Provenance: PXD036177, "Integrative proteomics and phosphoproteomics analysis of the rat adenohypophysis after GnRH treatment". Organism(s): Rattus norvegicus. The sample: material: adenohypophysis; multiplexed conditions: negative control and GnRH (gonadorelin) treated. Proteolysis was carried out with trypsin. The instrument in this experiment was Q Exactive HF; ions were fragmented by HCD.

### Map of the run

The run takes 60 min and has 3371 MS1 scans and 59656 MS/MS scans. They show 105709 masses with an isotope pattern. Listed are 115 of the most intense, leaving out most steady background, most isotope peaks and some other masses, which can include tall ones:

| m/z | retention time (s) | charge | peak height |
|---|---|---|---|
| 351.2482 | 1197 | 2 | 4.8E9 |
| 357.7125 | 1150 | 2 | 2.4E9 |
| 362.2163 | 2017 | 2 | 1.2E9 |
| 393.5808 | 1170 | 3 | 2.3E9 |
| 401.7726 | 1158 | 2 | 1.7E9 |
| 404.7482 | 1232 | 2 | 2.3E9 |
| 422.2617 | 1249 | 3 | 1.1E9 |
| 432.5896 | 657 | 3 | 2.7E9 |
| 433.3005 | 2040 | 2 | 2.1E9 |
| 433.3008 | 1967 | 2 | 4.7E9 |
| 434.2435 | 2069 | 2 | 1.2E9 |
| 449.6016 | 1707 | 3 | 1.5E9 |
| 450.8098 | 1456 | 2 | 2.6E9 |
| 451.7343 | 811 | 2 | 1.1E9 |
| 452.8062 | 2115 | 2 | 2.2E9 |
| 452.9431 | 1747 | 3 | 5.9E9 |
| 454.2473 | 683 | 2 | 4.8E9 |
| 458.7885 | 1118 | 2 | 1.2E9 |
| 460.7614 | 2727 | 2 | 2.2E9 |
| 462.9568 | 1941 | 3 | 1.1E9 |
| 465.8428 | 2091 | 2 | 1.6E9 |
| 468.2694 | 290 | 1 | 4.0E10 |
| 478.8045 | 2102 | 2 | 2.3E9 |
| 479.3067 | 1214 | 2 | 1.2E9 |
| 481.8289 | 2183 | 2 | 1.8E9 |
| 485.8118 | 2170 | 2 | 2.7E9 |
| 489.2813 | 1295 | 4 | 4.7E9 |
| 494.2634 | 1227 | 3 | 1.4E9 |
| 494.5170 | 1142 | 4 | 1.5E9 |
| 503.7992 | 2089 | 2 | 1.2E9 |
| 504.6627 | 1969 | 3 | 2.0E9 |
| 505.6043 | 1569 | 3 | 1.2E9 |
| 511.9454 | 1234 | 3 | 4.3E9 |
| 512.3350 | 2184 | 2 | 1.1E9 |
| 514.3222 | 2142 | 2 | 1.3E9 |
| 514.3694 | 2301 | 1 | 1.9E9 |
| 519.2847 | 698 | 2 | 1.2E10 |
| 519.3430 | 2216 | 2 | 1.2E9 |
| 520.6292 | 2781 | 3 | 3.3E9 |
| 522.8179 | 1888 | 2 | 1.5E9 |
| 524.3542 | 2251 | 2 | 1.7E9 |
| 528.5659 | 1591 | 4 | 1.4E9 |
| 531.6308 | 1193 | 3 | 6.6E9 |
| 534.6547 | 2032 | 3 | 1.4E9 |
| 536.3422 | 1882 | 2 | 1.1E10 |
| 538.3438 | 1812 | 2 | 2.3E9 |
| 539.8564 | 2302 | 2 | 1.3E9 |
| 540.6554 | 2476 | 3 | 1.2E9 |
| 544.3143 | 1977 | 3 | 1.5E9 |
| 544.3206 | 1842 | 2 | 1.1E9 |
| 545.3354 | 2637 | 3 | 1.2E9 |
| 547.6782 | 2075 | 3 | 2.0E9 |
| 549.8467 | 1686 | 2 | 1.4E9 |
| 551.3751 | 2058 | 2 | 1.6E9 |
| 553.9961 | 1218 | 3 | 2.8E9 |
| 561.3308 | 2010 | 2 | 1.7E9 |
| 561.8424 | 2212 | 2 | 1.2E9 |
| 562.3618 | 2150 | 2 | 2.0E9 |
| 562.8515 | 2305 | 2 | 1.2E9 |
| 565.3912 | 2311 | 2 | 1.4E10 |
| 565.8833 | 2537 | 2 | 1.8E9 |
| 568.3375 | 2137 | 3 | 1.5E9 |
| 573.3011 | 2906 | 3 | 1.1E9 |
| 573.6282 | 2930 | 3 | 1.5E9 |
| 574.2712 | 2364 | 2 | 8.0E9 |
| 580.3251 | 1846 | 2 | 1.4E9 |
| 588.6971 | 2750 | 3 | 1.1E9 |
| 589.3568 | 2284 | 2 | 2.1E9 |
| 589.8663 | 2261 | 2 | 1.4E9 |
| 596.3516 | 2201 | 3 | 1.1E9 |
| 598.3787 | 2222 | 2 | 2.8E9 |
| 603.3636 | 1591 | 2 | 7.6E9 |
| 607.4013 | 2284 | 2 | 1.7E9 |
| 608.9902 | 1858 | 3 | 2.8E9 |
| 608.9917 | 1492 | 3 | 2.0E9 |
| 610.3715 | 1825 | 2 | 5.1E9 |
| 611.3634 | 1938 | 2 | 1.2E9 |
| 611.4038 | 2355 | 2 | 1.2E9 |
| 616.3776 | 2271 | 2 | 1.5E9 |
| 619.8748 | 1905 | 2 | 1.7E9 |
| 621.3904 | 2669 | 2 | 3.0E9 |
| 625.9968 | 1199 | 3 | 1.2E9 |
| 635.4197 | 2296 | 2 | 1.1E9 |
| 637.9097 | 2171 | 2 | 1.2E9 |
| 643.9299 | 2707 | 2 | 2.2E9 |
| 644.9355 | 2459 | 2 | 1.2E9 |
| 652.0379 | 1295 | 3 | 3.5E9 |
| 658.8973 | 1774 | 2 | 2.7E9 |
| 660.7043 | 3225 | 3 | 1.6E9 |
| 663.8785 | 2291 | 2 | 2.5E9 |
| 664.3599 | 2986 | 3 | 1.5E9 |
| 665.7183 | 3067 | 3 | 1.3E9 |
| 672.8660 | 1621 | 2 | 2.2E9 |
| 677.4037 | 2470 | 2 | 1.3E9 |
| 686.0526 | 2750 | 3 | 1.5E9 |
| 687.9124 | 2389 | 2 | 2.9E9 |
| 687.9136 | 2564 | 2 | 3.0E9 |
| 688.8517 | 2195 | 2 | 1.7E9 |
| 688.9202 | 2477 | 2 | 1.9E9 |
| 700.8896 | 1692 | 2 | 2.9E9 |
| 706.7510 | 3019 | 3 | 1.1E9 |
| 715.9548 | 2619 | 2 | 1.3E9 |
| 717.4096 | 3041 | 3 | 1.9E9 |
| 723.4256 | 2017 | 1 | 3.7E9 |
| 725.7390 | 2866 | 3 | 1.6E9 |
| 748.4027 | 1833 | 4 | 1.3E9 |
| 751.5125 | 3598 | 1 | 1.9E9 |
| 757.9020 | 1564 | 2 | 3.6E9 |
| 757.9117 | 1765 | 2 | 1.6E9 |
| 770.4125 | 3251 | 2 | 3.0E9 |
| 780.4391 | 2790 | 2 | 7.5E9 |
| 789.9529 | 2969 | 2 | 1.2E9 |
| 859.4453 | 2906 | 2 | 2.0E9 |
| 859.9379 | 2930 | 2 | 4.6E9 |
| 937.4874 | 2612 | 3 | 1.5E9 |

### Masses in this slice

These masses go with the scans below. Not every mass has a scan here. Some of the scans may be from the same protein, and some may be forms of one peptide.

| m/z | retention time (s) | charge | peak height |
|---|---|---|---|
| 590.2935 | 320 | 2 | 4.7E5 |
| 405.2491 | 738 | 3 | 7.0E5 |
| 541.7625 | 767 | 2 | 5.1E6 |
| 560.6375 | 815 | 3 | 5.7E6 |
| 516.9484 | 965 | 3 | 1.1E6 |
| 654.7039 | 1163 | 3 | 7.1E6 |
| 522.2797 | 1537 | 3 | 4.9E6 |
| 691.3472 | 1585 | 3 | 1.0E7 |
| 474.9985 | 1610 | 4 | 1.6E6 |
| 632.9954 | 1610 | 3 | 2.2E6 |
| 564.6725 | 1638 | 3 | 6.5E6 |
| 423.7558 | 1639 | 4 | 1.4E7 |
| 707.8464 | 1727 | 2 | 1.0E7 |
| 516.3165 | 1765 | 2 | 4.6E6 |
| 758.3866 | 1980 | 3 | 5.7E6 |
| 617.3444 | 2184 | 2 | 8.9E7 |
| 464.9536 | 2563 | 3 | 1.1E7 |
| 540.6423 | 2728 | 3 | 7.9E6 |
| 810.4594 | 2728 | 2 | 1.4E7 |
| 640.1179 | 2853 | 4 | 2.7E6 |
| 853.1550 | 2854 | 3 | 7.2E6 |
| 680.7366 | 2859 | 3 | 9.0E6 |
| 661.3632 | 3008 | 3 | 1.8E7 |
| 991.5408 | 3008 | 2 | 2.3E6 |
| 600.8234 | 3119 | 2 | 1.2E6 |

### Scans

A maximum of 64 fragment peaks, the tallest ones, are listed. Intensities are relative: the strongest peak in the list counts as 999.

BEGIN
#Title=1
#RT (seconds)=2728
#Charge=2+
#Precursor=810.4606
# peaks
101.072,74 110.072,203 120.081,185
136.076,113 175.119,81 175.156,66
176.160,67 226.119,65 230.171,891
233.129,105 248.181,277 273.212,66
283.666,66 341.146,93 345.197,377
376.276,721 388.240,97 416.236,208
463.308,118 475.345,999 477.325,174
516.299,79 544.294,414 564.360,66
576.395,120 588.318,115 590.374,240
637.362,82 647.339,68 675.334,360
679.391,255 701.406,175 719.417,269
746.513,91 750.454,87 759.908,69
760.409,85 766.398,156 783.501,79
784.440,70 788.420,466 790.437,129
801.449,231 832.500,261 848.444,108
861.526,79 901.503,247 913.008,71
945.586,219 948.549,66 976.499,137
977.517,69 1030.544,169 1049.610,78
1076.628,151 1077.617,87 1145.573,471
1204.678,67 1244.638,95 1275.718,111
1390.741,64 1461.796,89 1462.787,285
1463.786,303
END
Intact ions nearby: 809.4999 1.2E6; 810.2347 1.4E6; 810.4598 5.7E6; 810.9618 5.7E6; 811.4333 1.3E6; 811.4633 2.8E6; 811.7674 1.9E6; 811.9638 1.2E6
Possible peptides:
1) [+229.1629]-DAQMLIEDVK[+229.1629] (prob. 99%)
Source protein: SPT6 homolog, histone chaperone and transcription elongation factor (Supt6h, F1LR36)
Fragment assignments: 376.276 [y1], 475.345 [y2], 590.374 [y3], 719.417 [y4], 832.500 [y5], 945.586 [y6], 1076.628 [y7], 1204.678 [y8], 1275.718 [y9], 345.197 [b1], 416.236 [b2], 544.294 [b3], 675.334 [b4], 788.420 [b5], 901.503 [b6], 1030.544 [b7], 1145.573 [b8], 1244.638 [b9], 701.406 [y4-H2O], 388.240 [a2], 516.299 [a3], 647.339 [a4], 801.449 [parent-H2O(2+)], 101.072 [imm. Q], 230.171 [intact tag]

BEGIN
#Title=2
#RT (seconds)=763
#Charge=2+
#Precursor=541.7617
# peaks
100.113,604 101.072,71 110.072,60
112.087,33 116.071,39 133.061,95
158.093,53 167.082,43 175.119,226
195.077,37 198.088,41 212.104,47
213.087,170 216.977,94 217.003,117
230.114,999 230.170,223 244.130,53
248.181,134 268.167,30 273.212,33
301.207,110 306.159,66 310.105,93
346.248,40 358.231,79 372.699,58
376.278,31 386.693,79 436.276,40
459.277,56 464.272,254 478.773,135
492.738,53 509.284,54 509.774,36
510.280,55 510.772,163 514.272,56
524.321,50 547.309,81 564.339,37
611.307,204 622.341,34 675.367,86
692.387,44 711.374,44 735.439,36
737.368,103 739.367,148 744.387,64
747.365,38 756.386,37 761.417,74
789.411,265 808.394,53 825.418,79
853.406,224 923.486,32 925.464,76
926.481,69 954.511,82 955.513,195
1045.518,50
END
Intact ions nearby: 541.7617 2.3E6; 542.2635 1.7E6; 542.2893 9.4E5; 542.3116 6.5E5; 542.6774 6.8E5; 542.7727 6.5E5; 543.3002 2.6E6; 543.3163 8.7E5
Possible peptides:
1) [+229.1629]-AYM[+15.9949]QNPN (prob. 99%)
Source protein: Dynamin-like GTPase OPA1, mitochondrial (Opa1, Q2TA68)
Fragment assignments: 133.061 [y1], 230.114 [y2], 301.207 [b1], 464.272 [b2], 611.307 [b3], 739.367 [b4], 853.406 [b5], 212.104 [y2-H2O], 213.087 [y2-NH3], 547.309 [b3-CH4SO], 675.367 [b4-CH4SO], 789.411 [b5-CH4SO], 273.212 [a1], 436.276 [a2], 711.374 [a4], 825.418 [a5], 101.072 [imm. Q], 230.170 [intact tag]

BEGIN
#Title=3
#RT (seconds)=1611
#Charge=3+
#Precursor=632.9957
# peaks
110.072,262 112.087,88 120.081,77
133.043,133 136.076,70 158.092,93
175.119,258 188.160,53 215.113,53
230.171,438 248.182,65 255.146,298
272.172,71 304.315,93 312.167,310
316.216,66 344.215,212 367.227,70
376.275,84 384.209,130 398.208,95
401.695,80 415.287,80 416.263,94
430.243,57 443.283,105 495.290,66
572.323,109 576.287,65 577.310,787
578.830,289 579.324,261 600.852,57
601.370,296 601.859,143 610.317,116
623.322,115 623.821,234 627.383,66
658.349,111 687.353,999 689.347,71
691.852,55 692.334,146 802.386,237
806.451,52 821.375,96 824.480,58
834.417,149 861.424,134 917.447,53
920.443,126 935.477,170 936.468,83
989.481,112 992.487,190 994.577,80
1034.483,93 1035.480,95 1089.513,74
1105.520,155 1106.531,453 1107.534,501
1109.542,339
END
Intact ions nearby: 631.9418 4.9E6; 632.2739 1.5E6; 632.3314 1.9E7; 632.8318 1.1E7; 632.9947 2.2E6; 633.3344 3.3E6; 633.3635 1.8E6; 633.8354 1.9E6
Possible peptides:
1) [+229.1629]-HQYHLQGC[+57.0215]LDALGR (prob. 90%)
Source protein: 5-taurinomethyluridine-[tRNA] synthase subunit GTPB3, mitochondrial (Gtpbp3, Q5PQQ1)
Fragment assignments: 175.119 [y1], 416.263 [y4], 861.424 [y8], 989.481 [y9], 367.227 [b1], 495.290 [b2], 658.349 [b3], 398.208 [b4(2+)], 158.092 [y1-NH3], 215.113 [y2-NH3], 110.072 [imm. H], 112.087 [imm. R-NH3], 133.043 [imm. C(cam)], 136.076 [imm. Y], 230.171 [intact tag]
Probable second peptide in the scan: [+229.1629]-NVEDFTGPR [z=2] - 272.172 [y2], 430.243 [y4], 443.283 [b2], 572.323 [b3], 577.310 [y5], 687.353 [b4], 692.334 [y6], 821.375 [y7], 834.417 [b5], 920.443 [y8], 992.487 [b7]

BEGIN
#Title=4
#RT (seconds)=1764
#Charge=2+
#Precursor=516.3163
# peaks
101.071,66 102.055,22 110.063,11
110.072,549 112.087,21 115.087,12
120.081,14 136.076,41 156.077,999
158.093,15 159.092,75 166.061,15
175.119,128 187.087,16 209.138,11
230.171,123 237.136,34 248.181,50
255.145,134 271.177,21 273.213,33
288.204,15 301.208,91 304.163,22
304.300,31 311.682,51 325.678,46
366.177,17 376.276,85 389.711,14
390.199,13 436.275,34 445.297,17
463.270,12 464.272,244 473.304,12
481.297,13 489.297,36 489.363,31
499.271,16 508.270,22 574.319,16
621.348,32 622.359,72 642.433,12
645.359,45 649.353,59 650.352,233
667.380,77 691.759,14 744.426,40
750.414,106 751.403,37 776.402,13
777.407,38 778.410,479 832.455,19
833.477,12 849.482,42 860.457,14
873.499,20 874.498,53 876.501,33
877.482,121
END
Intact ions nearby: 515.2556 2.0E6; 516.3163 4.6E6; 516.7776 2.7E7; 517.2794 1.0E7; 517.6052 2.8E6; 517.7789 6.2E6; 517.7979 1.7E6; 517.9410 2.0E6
Possible peptides:
1) [+229.1629]-C[+57.0215]AIAVIR (prob. 90%)
Source protein: 5-taurinomethyluridine-[tRNA] synthase subunit GTPB3, mitochondrial (Gtpbp3, Q5PQQ1)
Fragment assignments: 175.119 [y1], 288.204 [y2], 642.433 [y6], 390.199 [b1], 574.319 [b3], 645.359 [b4], 744.426 [b5], 158.093 [y1-NH3], 271.177 [y2-NH3], 112.087 [imm. R-NH3], 230.171 [intact tag]

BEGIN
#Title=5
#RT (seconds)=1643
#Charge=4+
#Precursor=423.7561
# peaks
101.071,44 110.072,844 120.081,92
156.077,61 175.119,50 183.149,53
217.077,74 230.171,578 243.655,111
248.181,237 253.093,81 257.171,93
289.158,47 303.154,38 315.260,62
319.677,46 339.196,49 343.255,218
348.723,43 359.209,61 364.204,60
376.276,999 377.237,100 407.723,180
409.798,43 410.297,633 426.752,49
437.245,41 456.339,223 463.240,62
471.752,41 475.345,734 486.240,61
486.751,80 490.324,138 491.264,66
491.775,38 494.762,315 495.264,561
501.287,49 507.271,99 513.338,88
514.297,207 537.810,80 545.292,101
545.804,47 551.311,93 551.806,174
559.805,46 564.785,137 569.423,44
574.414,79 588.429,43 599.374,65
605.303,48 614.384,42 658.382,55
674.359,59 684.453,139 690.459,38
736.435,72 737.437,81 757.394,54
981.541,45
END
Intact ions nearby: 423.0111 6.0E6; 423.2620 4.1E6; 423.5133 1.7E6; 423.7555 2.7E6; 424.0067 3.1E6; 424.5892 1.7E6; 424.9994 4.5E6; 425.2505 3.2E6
Possible peptides:
1) [+229.1629]-FHPLQEHVVK[+229.1629] (prob. 99%)
Source protein: SPT6 homolog, histone chaperone and transcription elongation factor (Supt6h, F1LR36)
Fragment assignments: 376.276 [y1], 475.345 [y2], 574.414 [y3], 658.382 [y9(2+)], 377.237 [b1], 514.297 [b2], 426.752 [b5(2+)], 981.541 [b6], 491.264 [b6(2+)], 559.805 [b7(2+)], 605.303 [int PLQEH], 101.071 [imm. Q], 110.072 [imm. H], 120.081 [imm. F], 230.171 [intact tag]

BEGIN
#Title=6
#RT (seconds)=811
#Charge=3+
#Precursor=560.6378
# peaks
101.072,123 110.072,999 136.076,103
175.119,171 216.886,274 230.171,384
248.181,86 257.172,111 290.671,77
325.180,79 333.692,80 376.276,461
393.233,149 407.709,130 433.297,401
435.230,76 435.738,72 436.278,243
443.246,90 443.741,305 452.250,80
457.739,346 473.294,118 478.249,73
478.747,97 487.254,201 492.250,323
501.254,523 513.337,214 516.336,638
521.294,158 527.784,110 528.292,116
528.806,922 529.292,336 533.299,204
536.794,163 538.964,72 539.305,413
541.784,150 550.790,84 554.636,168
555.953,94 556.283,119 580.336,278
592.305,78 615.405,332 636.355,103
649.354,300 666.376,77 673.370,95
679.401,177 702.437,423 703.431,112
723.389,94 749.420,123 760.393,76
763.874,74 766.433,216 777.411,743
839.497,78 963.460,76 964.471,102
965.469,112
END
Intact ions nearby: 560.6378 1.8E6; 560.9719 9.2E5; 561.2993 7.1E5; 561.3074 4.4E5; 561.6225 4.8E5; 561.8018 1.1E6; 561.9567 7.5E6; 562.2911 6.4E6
Possible peptides:
1) [+229.1629]-YQQQHSVM[+15.9949]GK[+229.1629] (prob. 99%)
Source protein: Peroxisomal biogenesis factor 19 (Pex19, Q9QYU1)
Fragment assignments: 376.276 [y1], 433.297 [y2], 580.336 [y3], 290.671 [y3(2+)], 679.401 [y4], 766.433 [y5], 452.250 [y6(2+)], 393.233 [b1], 521.294 [b2], 649.354 [b3], 777.411 [b4], 457.739 [b5(2+)], 501.254 [b6(2+)], 550.790 [b7(2+)], 516.336 [y3-CH4SO], 615.405 [y4-CH4SO], 702.437 [y5-CH4SO], 839.497 [y6-CH4SO], 443.246 [y6-H2O(2+)], 443.741 [y6-NH3(2+)], 492.250 [b6-H2O(2+)], 541.784 [b7-H2O(2+)], 749.420 [a4], 539.305 [parent-CH4SO(3+)], 554.636 [parent-H2O(3+)], 101.072 [imm. Q], 110.072 [imm. H], 136.076 [imm. Y], 230.171 [intact tag]

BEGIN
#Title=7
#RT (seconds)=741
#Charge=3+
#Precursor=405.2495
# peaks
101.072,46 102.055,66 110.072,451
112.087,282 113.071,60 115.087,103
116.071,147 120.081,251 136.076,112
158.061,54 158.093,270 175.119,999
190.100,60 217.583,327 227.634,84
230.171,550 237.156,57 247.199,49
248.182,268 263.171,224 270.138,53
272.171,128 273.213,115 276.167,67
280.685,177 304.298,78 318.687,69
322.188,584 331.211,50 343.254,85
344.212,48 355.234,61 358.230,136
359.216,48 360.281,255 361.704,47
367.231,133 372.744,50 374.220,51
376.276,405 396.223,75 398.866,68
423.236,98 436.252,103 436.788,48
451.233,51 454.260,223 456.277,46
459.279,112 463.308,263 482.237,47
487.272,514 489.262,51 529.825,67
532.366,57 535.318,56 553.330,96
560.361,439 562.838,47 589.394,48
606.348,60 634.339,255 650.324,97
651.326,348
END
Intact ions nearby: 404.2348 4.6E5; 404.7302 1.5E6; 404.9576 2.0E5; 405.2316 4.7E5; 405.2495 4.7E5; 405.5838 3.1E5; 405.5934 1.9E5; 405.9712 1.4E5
Possible peptides:
1) [+229.1629]-HSVTPSK[+229.1629] (prob. 99%)
Source protein: Calsyntenin-3 (Clstn3, G3V7J1)
Fragment assignments: 376.276 [y1], 463.308 [y2], 560.361 [y3], 280.685 [y3(2+)], 331.211 [y4(2+)], 367.231 [b1], 454.260 [b2], 227.634 [b2(2+)], 553.330 [b3], 272.171 [y3-NH3(2+)], 436.252 [b2-H2O], 535.318 [b3-H2O], 318.687 [b4-H2O(2+)], 110.072 [imm. H], 230.171 [intact tag]

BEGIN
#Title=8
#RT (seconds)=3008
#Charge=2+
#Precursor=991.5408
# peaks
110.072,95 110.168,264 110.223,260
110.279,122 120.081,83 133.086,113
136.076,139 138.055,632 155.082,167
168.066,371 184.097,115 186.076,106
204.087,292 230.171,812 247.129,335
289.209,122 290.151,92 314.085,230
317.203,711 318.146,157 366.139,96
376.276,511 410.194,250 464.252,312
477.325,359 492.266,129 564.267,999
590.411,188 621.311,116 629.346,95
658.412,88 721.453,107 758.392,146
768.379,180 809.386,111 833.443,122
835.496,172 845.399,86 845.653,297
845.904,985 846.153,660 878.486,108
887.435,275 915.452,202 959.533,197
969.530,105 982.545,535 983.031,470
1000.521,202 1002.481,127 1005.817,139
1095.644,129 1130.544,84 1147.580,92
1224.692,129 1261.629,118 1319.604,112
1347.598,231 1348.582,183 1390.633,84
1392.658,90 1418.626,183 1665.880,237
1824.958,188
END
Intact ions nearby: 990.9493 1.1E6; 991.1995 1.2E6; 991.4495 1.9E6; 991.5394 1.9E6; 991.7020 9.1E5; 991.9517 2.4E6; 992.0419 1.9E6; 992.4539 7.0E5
Possible peptides:
1) [+229.1629]-SPNTEEIFNMLTK[+229.1629] (prob. 99%)
Source protein: SPT6 homolog, histone chaperone and transcription elongation factor (Supt6h, F1LR36)
Fragment assignments: 376.276 [y1], 477.325 [y2], 590.411 [y3], 721.453 [y4], 835.496 [y5], 1095.644 [y7], 1224.692 [y8], 1665.880 [y12], 833.443 [y12(2+)], 317.203 [b1], 629.346 [b4], 758.392 [b5], 887.435 [b6], 1000.521 [b7], 1147.580 [b8], 1261.629 [b9], 1392.658 [b10], 289.209 [a1], 983.031 [parent-NH3(2+)], 120.081 [imm. F], 230.171 [intact tag]

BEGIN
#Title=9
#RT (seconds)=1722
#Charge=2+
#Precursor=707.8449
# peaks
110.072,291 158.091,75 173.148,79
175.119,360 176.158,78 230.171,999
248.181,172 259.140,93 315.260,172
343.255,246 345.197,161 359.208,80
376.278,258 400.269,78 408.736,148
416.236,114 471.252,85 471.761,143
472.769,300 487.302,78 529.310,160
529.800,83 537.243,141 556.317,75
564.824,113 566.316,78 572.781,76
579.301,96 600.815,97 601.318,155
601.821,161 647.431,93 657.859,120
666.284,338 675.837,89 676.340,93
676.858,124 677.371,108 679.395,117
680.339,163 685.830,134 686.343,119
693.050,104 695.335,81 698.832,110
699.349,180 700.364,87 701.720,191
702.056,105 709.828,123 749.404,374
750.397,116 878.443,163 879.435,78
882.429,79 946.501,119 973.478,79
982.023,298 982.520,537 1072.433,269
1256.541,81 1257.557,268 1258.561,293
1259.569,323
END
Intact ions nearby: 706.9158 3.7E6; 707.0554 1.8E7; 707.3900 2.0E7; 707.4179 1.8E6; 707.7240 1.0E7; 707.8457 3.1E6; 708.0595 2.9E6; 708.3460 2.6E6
Possible peptides:
1) [+229.1629]-IGSFDETC[+57.0215]TR (prob. 99%)
Source protein: 3-phosphoinositide-dependent protein kinase 1 (Pdpk1, O55173)
Fragment assignments: 175.119 [y1], 537.243 [y4], 666.284 [y5], 1072.433 [y9], 343.255 [b1], 400.269 [b2], 487.302 [b3], 749.404 [b5], 878.443 [b6], 158.091 [y1-NH3], 259.140 [y2-NH3], 315.260 [a1], 698.832 [parent-H2O(2+)], 230.171 [intact tag]

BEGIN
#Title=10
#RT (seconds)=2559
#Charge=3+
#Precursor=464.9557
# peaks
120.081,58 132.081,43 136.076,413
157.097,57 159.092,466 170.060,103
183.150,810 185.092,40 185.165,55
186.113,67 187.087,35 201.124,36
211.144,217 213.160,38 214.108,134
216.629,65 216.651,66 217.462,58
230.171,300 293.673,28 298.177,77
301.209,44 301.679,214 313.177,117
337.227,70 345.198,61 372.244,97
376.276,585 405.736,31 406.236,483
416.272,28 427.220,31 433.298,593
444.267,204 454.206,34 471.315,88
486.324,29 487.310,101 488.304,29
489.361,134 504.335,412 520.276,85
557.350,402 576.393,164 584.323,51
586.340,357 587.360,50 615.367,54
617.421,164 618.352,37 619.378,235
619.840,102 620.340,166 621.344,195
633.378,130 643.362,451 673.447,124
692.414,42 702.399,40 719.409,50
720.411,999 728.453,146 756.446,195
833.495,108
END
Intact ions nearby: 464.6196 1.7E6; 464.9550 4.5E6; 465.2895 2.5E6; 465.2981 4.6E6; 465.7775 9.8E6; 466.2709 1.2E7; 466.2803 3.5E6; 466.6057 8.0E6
Possible peptides:
1) [+229.1629]-DVLYPSLK[+229.1629] (prob. 99%)
Source protein: Peroxisomal biogenesis factor 19 (Pex19, Q9QYU1)
Fragment assignments: 376.276 [y1], 489.361 [y2], 576.393 [y3], 673.447 [y4], 337.227 [y4(2+)], 345.198 [b1], 444.267 [b2], 557.350 [b3], 720.411 [b4], 702.399 [b4-H2O], 416.272 [a2], 298.177 [int PSL], 136.076 [imm. Y], 230.171 [intact tag]

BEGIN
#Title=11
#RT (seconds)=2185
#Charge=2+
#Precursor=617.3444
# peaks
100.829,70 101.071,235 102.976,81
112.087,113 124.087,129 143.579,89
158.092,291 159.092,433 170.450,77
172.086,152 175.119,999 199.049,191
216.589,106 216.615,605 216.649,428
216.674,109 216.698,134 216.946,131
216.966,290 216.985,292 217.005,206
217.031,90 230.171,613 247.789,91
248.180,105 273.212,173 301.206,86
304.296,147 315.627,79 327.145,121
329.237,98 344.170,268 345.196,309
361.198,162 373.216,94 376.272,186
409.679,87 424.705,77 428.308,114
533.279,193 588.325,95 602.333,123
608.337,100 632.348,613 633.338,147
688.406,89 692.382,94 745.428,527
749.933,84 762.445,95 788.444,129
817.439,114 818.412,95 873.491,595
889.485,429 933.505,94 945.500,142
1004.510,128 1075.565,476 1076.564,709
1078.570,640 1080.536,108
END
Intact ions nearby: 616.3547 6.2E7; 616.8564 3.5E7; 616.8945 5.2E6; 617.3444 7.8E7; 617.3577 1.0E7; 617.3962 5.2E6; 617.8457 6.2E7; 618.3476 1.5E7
Possible peptides:
1) [+229.1629]-DTSVLQWR (prob. 99%)
Source protein: Echinoderm microtubule-associated protein-like 2 (Eml2, Q6P6T4)
Fragment assignments: 175.119 [y1], 361.198 [y2], 602.333 [y4], 788.444 [y6], 889.485 [y7], 345.196 [b1], 533.279 [b3], 632.348 [b4], 745.428 [b5], 873.491 [b6], 158.092 [y1-NH3], 344.170 [y2-NH3], 608.337 [parent-H2O(2+)], 101.071 [imm. Q], 112.087 [imm. R-NH3], 159.092 [imm. W], 230.171 [intact tag]

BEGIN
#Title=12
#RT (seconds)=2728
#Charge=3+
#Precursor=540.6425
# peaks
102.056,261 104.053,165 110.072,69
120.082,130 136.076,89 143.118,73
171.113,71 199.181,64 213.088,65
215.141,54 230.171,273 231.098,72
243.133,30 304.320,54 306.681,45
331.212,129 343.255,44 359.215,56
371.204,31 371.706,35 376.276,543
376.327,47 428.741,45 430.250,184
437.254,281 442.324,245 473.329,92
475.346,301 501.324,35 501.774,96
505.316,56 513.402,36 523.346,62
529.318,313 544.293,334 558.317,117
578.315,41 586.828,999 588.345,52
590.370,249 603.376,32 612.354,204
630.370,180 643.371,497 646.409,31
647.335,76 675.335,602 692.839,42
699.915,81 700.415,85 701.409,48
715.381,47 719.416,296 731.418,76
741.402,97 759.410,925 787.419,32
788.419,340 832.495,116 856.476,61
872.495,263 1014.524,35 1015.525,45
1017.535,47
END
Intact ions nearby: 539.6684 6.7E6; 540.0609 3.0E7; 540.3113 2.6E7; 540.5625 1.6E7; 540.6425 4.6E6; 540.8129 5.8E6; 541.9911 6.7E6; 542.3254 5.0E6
The same neutral mass as scan 1, in a different charge state and at about the same time. Shared peaks include that scan's b3, b4, b5, y1, y2, y3, y4 and y5.
Possible peptides:
1) [+229.1629]-DAQMLIEDVK[+229.1629] (prob. 99%)
Source protein: SPT6 homolog, histone chaperone and transcription elongation factor (Supt6h, F1LR36)
Fragment assignments: 376.276 [y1], 475.346 [y2], 590.370 [y3], 719.416 [y4], 832.495 [y5], 544.293 [b3], 675.335 [b4], 788.419 [b5], 701.409 [y4-H2O], 647.335 [a4], 102.056 [imm. E], 104.053 [imm. M], 230.171 [intact tag]
Probable second peptide in the scan: [+229.1629]-EAVTEILGIEPDREK[+229.1629] [z=4] - 430.250 [b2], 505.316 [y2], 529.318 [b3], 630.370 [b4], 759.410 [b5], 872.495 [b6]

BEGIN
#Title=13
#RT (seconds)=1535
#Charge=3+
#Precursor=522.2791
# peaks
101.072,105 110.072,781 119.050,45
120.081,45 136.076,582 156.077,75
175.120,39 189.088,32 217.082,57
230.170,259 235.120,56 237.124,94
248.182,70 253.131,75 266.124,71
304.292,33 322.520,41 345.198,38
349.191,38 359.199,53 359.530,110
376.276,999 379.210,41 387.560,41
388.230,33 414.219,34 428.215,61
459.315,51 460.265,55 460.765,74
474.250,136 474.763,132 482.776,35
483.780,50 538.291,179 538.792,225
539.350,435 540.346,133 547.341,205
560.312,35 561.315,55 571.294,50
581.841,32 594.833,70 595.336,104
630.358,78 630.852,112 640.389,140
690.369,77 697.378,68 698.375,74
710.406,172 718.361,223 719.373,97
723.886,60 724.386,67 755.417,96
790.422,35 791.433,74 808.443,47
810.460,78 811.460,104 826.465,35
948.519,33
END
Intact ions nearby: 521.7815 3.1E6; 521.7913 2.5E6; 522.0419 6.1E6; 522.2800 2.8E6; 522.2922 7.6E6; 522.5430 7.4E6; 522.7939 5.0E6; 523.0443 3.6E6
Possible peptides:
1) [+229.1629]-DEPFHYGNK[+229.1629] (prob. 99%)
Source protein: Prickle planar cell polarity protein 2 (Prickle2, A0ABK0LLG8)
Fragment assignments: 376.276 [y1], 547.341 [y3], 710.406 [y4], 345.198 [b1], 571.294 [b3], 718.361 [b4], 428.215 [b5(2+)], 690.369 [a4], 110.072 [imm. H], 120.081 [imm. F], 136.076 [imm. Y], 230.170 [intact tag]

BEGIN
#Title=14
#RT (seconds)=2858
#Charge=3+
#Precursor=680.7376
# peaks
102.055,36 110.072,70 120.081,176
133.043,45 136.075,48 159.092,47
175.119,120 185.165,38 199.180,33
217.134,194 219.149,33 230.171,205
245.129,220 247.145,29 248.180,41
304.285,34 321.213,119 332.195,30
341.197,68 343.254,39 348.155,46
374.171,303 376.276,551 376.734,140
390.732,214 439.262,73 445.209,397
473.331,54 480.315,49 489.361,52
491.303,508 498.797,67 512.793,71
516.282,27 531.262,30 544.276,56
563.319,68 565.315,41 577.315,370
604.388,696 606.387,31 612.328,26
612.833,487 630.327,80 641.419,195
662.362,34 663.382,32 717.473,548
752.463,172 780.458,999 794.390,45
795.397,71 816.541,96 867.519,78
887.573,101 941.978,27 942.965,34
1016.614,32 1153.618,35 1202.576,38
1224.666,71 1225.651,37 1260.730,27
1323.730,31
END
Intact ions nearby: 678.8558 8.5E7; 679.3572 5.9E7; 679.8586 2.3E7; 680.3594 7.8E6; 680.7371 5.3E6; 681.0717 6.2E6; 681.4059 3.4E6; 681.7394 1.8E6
Possible peptides:
1) [+229.1629]-LHGSGVPFEAVILDK[+229.1629] (prob. 99%)
Source protein: Calsyntenin-3 (Clstn3, G3V7J1)
Fragment assignments: 376.276 [y1], 491.303 [y2], 604.388 [y3], 717.473 [y4], 816.541 [y5], 887.573 [y6], 1016.614 [y7], 1260.730 [y9], 343.254 [b1], 480.315 [b2], 341.197 [b5(2+)], 780.458 [b6], 390.732 [b6(2+)], 439.262 [b7(2+)], 512.793 [b8(2+)], 1153.618 [b9], 577.315 [b9(2+)], 1224.666 [b10], 612.833 [b10(2+)], 1323.730 [b11], 662.362 [b11(2+)], 663.382 [b5-H2O], 332.195 [b5-H2O(2+)], 752.463 [a6], 217.134 [int PF-CO], 245.129 [int PF], 348.155 [int FEA], 374.171 [int PFE], 445.209 [int PFEA], 544.276 [int PFEAV], 102.055 [imm. E], 110.072 [imm. H], 120.081 [imm. F], 230.171 [intact tag]

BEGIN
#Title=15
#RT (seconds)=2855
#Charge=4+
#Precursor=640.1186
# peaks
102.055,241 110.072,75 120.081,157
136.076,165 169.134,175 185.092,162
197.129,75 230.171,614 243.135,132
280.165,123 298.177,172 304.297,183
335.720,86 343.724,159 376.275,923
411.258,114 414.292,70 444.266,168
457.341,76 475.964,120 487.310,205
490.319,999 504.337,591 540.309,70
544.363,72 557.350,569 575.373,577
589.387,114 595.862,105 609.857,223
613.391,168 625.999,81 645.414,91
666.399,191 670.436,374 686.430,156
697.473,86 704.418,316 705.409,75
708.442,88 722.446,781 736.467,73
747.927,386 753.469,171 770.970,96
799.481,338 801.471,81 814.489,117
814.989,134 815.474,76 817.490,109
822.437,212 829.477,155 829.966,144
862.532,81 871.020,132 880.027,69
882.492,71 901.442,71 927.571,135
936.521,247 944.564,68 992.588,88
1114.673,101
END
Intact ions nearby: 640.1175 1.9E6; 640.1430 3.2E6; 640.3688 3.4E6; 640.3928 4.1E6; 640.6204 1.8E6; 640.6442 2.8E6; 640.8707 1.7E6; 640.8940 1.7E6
Possible peptides:
1) [+229.1629]-QLLLTEGPHLYYVDPVNK[+229.1629] (prob. 99%)
Source protein: 3-phosphoinositide-dependent protein kinase 1 (Pdpk1, O55173)
Fragment assignments: 376.275 [y1], 490.319 [y2], 589.387 [y3], 343.724 [y4(2+)], 801.471 [y5], 697.473 [b4], 927.571 [b6], 609.857 [b9(2+)], 666.399 [b10(2+)], 747.927 [b11(2+)], 936.521 [b14(2+)], 102.055 [imm. E], 110.072 [imm. H], 136.076 [imm. Y], 230.171 [intact tag]
Probable second peptide in the scan: [+229.1629]-VDIIETSVK[+229.1629]PSILEAQK[+229.1629] [z=4] - 444.266 [b2], 504.337 [y2], 557.350 [b3], 575.373 [y3], 670.436 [b4], 704.418 [y4], 799.481 [b5], 1114.673 [y8]

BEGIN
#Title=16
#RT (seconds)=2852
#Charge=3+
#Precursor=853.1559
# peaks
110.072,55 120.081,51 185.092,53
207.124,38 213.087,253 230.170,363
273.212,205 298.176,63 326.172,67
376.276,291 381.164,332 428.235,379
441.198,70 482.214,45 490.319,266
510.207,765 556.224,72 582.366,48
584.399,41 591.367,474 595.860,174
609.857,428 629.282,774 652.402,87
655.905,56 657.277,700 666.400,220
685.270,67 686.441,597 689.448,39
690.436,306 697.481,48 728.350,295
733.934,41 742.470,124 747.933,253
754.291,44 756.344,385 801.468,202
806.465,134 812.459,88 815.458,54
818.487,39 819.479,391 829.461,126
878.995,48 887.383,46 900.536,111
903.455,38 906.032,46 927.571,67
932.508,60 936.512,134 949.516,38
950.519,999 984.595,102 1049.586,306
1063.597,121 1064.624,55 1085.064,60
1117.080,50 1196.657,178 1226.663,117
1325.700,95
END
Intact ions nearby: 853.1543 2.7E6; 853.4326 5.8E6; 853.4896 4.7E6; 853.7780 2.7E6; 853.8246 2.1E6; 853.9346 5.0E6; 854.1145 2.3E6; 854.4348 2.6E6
Same neutral mass as scan 15, at another charge and at about the same time. Shared peaks include scan 15's b6, b9(2+), b10(2+), b11(2+), b14(2+), y1, y2 and y5.
Possible peptides:
1) [+229.1629]-QLLLTEGPHLYYVDPVNK[+229.1629] (prob. 99%)
Source protein: 3-phosphoinositide-dependent protein kinase 1 (Pdpk1, O55173)
Fragment assignments: 376.276 [y1], 490.319 [y2], 686.441 [y4], 801.468 [y5], 900.536 [y6], 1063.597 [y7], 1226.663 [y8], 584.399 [b3], 697.481 [b4], 927.571 [b6], 984.595 [b7], 609.857 [b9(2+)], 666.400 [b10(2+)], 747.933 [b11(2+)], 829.461 [b12(2+)], 878.995 [b13(2+)], 936.512 [b14(2+)], 1064.624 [b8-NH3], 110.072 [imm. H], 230.170 [intact tag]

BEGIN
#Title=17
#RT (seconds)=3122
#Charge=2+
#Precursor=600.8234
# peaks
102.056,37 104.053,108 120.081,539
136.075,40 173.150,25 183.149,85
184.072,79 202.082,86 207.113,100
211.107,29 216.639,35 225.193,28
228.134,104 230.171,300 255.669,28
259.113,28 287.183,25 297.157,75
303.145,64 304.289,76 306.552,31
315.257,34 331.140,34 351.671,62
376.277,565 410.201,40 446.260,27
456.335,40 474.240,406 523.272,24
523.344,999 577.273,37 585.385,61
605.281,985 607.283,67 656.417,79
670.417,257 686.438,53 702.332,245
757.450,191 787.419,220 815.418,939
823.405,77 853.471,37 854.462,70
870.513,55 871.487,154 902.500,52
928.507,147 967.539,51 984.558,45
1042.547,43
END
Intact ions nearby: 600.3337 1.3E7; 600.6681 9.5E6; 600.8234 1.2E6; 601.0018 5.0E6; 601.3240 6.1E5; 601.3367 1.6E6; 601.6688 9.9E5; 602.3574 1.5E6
Possible peptides: no peptide assigned

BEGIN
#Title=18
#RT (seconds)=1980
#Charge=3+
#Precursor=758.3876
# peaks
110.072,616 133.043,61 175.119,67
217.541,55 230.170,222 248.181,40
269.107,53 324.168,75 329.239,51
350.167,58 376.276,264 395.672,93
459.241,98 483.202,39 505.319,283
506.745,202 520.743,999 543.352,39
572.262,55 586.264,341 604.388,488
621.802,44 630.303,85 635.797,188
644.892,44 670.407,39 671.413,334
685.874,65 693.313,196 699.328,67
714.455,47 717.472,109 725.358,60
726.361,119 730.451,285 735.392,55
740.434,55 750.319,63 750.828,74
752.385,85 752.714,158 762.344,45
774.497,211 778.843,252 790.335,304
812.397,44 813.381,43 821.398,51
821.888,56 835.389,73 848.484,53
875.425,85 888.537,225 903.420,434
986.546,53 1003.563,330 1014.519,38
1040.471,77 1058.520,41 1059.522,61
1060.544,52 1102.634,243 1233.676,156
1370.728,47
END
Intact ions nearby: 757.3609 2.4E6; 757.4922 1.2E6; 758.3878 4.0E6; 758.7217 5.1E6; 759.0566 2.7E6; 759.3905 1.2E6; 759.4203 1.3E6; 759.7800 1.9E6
Possible peptides:
1) [+229.1629]-NDGNC[+57.0215]IHMVDNGIVEK[+229.1629] (prob. 99%)
Source protein: Rap1 GTPase-GDP dissociation stimulator 1 (Rap1gds1, A0A0G2K1D2)
Fragment assignments: 376.276 [y1], 505.319 [y2], 604.388 [y3], 717.472 [y4], 774.497 [y5], 888.537 [y6], 1003.563 [y7], 1102.634 [y8], 1233.676 [y9], 1370.728 [y10], 685.874 [y10(2+)], 459.241 [b2], 630.303 [b4], 790.335 [b5], 903.420 [b6], 1040.471 [b7], 520.743 [b7(2+)], 586.264 [b8(2+)], 635.797 [b9(2+)], 693.313 [b10(2+)], 778.843 [b12(2+)], 835.389 [b13(2+)], 986.546 [y7-NH3], 762.344 [a5], 875.425 [a6], 752.385 [parent-H2O(3+)], 752.714 [parent-NH3(3+)], 269.107 [int HM], 483.202 [int HMVD], 110.072 [imm. H], 133.043 [imm. C(cam)], 230.170 [intact tag]

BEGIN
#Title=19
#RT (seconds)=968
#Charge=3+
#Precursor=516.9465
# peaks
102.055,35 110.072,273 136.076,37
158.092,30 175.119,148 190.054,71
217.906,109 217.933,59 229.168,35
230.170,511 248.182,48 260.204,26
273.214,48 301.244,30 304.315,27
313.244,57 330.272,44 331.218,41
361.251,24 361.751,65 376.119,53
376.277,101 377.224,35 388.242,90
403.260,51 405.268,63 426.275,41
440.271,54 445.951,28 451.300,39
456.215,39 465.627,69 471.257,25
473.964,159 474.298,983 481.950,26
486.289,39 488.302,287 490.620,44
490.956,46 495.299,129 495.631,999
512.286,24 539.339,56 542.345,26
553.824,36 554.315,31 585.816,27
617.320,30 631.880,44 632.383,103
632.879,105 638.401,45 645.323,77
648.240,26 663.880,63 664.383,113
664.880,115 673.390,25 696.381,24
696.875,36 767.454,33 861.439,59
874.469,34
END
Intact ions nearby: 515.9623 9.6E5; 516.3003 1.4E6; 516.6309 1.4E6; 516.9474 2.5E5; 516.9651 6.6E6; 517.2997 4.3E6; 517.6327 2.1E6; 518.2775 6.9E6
Possible peptides:
1) [+229.1629]-DYHHEVYK[+229.1629] (prob. 60%)
Source protein: BEN domain containing 7 (Bend7, A0ABK0L479), if the peptide is right
Fragment assignments: 376.277 [y1], 539.339 [y2], 638.401 [y3], 767.454 [y4], 645.323 [b3], 456.215 [b5(2+)], 512.286 [y6-H2O(2+)], 617.320 [a3], 102.055 [imm. E], 110.072 [imm. H], 136.076 [imm. Y], 230.170 [intact tag]

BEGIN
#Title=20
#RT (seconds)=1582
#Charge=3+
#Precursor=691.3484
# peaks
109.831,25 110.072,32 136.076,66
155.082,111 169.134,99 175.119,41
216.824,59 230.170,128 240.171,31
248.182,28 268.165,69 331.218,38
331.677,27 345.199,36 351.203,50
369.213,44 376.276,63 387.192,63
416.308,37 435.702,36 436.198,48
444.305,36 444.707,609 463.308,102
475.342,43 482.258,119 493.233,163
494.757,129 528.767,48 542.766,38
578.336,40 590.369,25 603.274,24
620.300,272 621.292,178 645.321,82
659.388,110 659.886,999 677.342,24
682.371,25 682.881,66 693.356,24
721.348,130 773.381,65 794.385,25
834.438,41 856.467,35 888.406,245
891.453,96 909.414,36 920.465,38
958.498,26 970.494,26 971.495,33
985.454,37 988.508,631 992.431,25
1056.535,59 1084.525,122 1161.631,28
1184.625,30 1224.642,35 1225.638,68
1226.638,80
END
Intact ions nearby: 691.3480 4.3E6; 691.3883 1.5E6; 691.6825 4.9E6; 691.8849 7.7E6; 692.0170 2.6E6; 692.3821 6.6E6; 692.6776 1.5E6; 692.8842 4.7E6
Possible peptides:
1) [+229.1629]-DHYQDPVPGITPSSSSR (prob. 99%)
Source protein: SPT6 homolog, histone chaperone and transcription elongation factor (Supt6h, F1LR36)
Fragment assignments: 175.119 [y1], 620.300 [y6], 721.348 [y7], 834.438 [y8], 891.453 [y9], 988.508 [y10], 494.757 [y10(2+)], 1184.625 [y12], 345.199 [b1], 482.258 [b2], 645.321 [b3], 773.381 [b4], 387.192 [b4(2+)], 888.406 [b5], 444.707 [b5(2+)], 985.454 [b6], 493.233 [b6(2+)], 1084.525 [b7], 542.766 [b7(2+)], 603.274 [y6-NH3], 970.494 [y10-H2O], 435.702 [b5-H2O(2+)], 436.198 [b5-NH3(2+)], 1056.535 [a7], 155.082 [int PG], 268.165 [int PGI], 351.203 [int PVPG], 369.213 [int PGIT], 110.072 [imm. H], 136.076 [imm. Y], 230.170 [intact tag]

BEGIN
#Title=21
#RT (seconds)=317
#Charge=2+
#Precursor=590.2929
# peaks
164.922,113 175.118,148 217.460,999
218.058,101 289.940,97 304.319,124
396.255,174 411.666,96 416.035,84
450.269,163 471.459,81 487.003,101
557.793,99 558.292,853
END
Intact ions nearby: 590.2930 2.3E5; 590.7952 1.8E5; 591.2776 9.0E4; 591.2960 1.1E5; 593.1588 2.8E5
Possible peptides: unknown

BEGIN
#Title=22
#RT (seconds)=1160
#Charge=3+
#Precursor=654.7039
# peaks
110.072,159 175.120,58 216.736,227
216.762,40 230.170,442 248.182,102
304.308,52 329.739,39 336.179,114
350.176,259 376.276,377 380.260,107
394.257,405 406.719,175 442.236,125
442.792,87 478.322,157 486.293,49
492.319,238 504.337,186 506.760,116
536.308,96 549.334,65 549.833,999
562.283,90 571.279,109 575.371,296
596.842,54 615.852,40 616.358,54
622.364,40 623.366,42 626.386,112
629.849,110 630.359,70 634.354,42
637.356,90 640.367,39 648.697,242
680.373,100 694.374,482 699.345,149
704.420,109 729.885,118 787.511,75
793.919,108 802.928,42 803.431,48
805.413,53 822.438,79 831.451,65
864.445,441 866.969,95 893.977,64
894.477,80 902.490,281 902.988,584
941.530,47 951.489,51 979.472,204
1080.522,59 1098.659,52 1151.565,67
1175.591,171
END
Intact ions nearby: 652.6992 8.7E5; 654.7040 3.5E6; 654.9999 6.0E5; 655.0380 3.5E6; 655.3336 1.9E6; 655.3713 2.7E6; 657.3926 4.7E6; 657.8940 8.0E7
Possible peptides:
1) [+229.1629]-AK[+229.1629]EPVDC[+57.0215]EAQK[+229.1629] (prob. 99%)
Source protein: Calsyntenin-3 (Clstn3, G3V7J1)
Fragment assignments: 376.276 [y1], 504.337 [y2], 575.371 [y3], 704.420 [y4], 864.445 [y5], 979.472 [y6], 1175.591 [y8], 831.451 [y10(2+)], 329.739 [b2(2+)], 787.511 [b3], 394.257 [b3(2+)], 442.792 [b4(2+)], 492.319 [b5(2+)], 1098.659 [b6], 549.833 [b6(2+)], 629.849 [b7(2+)], 694.374 [b8(2+)], 729.885 [b9(2+)], 793.919 [b10(2+)], 822.438 [y10-H2O(2+)], 648.697 [parent-H2O(3+)], 230.170 [intact tag]
Probable second peptide in the scan: [+229.1629]-MGGSHLAEEQGTC[+57.0215]K[+229.1629] [z=3] - 536.308 [y2], 562.283 [b4], 637.356 [y3], 699.345 [b5], 1080.522 [y7], 1151.565 [y8]

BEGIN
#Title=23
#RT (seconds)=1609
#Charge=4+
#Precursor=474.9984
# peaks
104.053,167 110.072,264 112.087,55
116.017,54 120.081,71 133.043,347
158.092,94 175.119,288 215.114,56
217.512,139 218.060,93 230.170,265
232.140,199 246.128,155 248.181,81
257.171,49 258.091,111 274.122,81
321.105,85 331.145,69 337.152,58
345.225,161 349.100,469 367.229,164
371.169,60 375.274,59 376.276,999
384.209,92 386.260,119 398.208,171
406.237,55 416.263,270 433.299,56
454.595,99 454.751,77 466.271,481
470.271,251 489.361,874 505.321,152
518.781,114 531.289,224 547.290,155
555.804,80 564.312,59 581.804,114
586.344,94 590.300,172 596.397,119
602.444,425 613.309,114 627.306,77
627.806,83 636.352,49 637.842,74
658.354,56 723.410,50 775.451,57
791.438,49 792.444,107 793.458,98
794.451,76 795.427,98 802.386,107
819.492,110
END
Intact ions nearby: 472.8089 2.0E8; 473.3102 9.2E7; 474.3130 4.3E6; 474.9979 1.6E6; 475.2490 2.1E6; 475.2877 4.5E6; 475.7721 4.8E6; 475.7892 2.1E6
Same neutral mass as scan 3, in a different charge state and at about the same time. The peaks in common include scan 3's b1, b3, b4(2+), y1 and y4.
Possible peptides:
1) [+229.1629]-HQYHLQGC[+57.0215]LDALGR (prob. 99%)
Source protein: 5-taurinomethyluridine-[tRNA] synthase subunit GTPB3, mitochondrial (Gtpbp3, Q5PQQ1)
Fragment assignments: 175.119 [y1], 232.140 [y2], 345.225 [y3], 416.263 [y4], 531.289 [y5], 367.229 [b1], 658.354 [b3], 398.208 [b4(2+)], 454.751 [b5(2+)], 518.781 [b6(2+)], 547.290 [b7(2+)], 627.306 [b8(2+)], 158.092 [y1-NH3], 215.114 [y2-NH3], 331.145 [int GC[+57.0215]L], 110.072 [imm. H], 112.087 [imm. R-NH3], 133.043 [imm. C(cam)], 230.170 [intact tag], 627.806 [b8(2+) iso1]

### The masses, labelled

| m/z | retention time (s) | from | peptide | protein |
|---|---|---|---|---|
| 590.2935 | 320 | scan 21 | unassigned | - |
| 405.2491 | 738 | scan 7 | [+229.1629]-HSVTPSK[+229.1629] | Clstn3 |
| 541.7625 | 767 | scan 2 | [+229.1629]-AYM[+15.9949]QNPN | Opa1 |
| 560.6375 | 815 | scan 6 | [+229.1629]-YQQQHSVM[+15.9949]GK[+229.1629] | Pex19 |
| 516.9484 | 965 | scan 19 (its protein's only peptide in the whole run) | [+229.1629]-DYHHEVYK[+229.1629] (uncertain) | Bend7, if the peptide is right (rests on one peptide) |
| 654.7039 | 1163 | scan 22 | [+229.1629]-AK[+229.1629]EPVDC[+57.0215]EAQK[+229.1629] | Clstn3 |
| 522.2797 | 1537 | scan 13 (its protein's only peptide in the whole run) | [+229.1629]-DEPFHYGNK[+229.1629] | Prickle2 (rests on one peptide) |
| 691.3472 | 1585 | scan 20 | [+229.1629]-DHYQDPVPGITPSSSSR | Supt6h |
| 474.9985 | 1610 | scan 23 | [+229.1629]-HQYHLQGC[+57.0215]LDALGR | Gtpbp3 |
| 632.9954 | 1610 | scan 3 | [+229.1629]-HQYHLQGC[+57.0215]LDALGR | Gtpbp3 |
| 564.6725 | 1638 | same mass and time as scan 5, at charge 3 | [+229.1629]-FHPLQEHVVK[+229.1629] | Supt6h |
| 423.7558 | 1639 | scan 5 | [+229.1629]-FHPLQEHVVK[+229.1629] | Supt6h |
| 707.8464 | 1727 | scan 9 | [+229.1629]-IGSFDETC[+57.0215]TR | Pdpk1 |
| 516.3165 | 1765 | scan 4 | [+229.1629]-C[+57.0215]AIAVIR | Gtpbp3 |
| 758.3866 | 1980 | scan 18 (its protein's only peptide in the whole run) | [+229.1629]-NDGNC[+57.0215]IHMVDNGIVEK[+229.1629] | Rap1gds1 (rests on one peptide) |
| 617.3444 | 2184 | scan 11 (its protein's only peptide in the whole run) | [+229.1629]-DTSVLQWR | Eml2 (rests on one peptide) |
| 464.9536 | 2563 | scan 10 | [+229.1629]-DVLYPSLK[+229.1629] | Pex19 |
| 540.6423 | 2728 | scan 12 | [+229.1629]-DAQMLIEDVK[+229.1629] | Supt6h |
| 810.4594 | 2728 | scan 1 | [+229.1629]-DAQMLIEDVK[+229.1629] | Supt6h |
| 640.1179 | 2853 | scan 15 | [+229.1629]-QLLLTEGPHLYYVDPVNK[+229.1629] | Pdpk1 |
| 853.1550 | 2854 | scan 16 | [+229.1629]-QLLLTEGPHLYYVDPVNK[+229.1629] | Pdpk1 |
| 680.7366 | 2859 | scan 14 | [+229.1629]-LHGSGVPFEAVILDK[+229.1629] | Clstn3 |
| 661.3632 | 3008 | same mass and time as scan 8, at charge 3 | [+229.1629]-SPNTEEIFNMLTK[+229.1629] | Supt6h |
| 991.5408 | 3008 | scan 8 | [+229.1629]-SPNTEEIFNMLTK[+229.1629] | Supt6h |
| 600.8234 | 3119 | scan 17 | unassigned | - |

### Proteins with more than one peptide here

- Scans 1, 5, 8, 12 and 20: 4 peptides of SPT6 homolog, histone chaperone and transcription elongation factor (Supt6h, F1LR36). These scans cover residues 856-865, 942-951, 1143-1155 and 1513-1529 of its 1726 residues.
- Scans 3, 4 and 23: 2 peptides of 5-taurinomethyluridine-[tRNA] synthase subunit GTPB3, mitochondrial (Gtpbp3, Q5PQQ1). These scans cover residues 46-52 and 434-447 of its 492 residues.
- Scans 6 and 10: 2 peptides of Peroxisomal biogenesis factor 19 (Pex19, Q9QYU1). These scans cover residues 186-193 and 218-227 of its 299 residues.
- Scans 7, 14 and 22: 3 peptides of Calsyntenin-3 (Clstn3, G3V7J1). These scans cover residues 70-84, 93-103 and 382-388 of its 957 residues.
- Scans 9, 15 and 16: 2 peptides of 3-phosphoinositide-dependent protein kinase 1 (Pdpk1, O55173). These scans cover residues 177-186 and 478-495 of its 559 residues.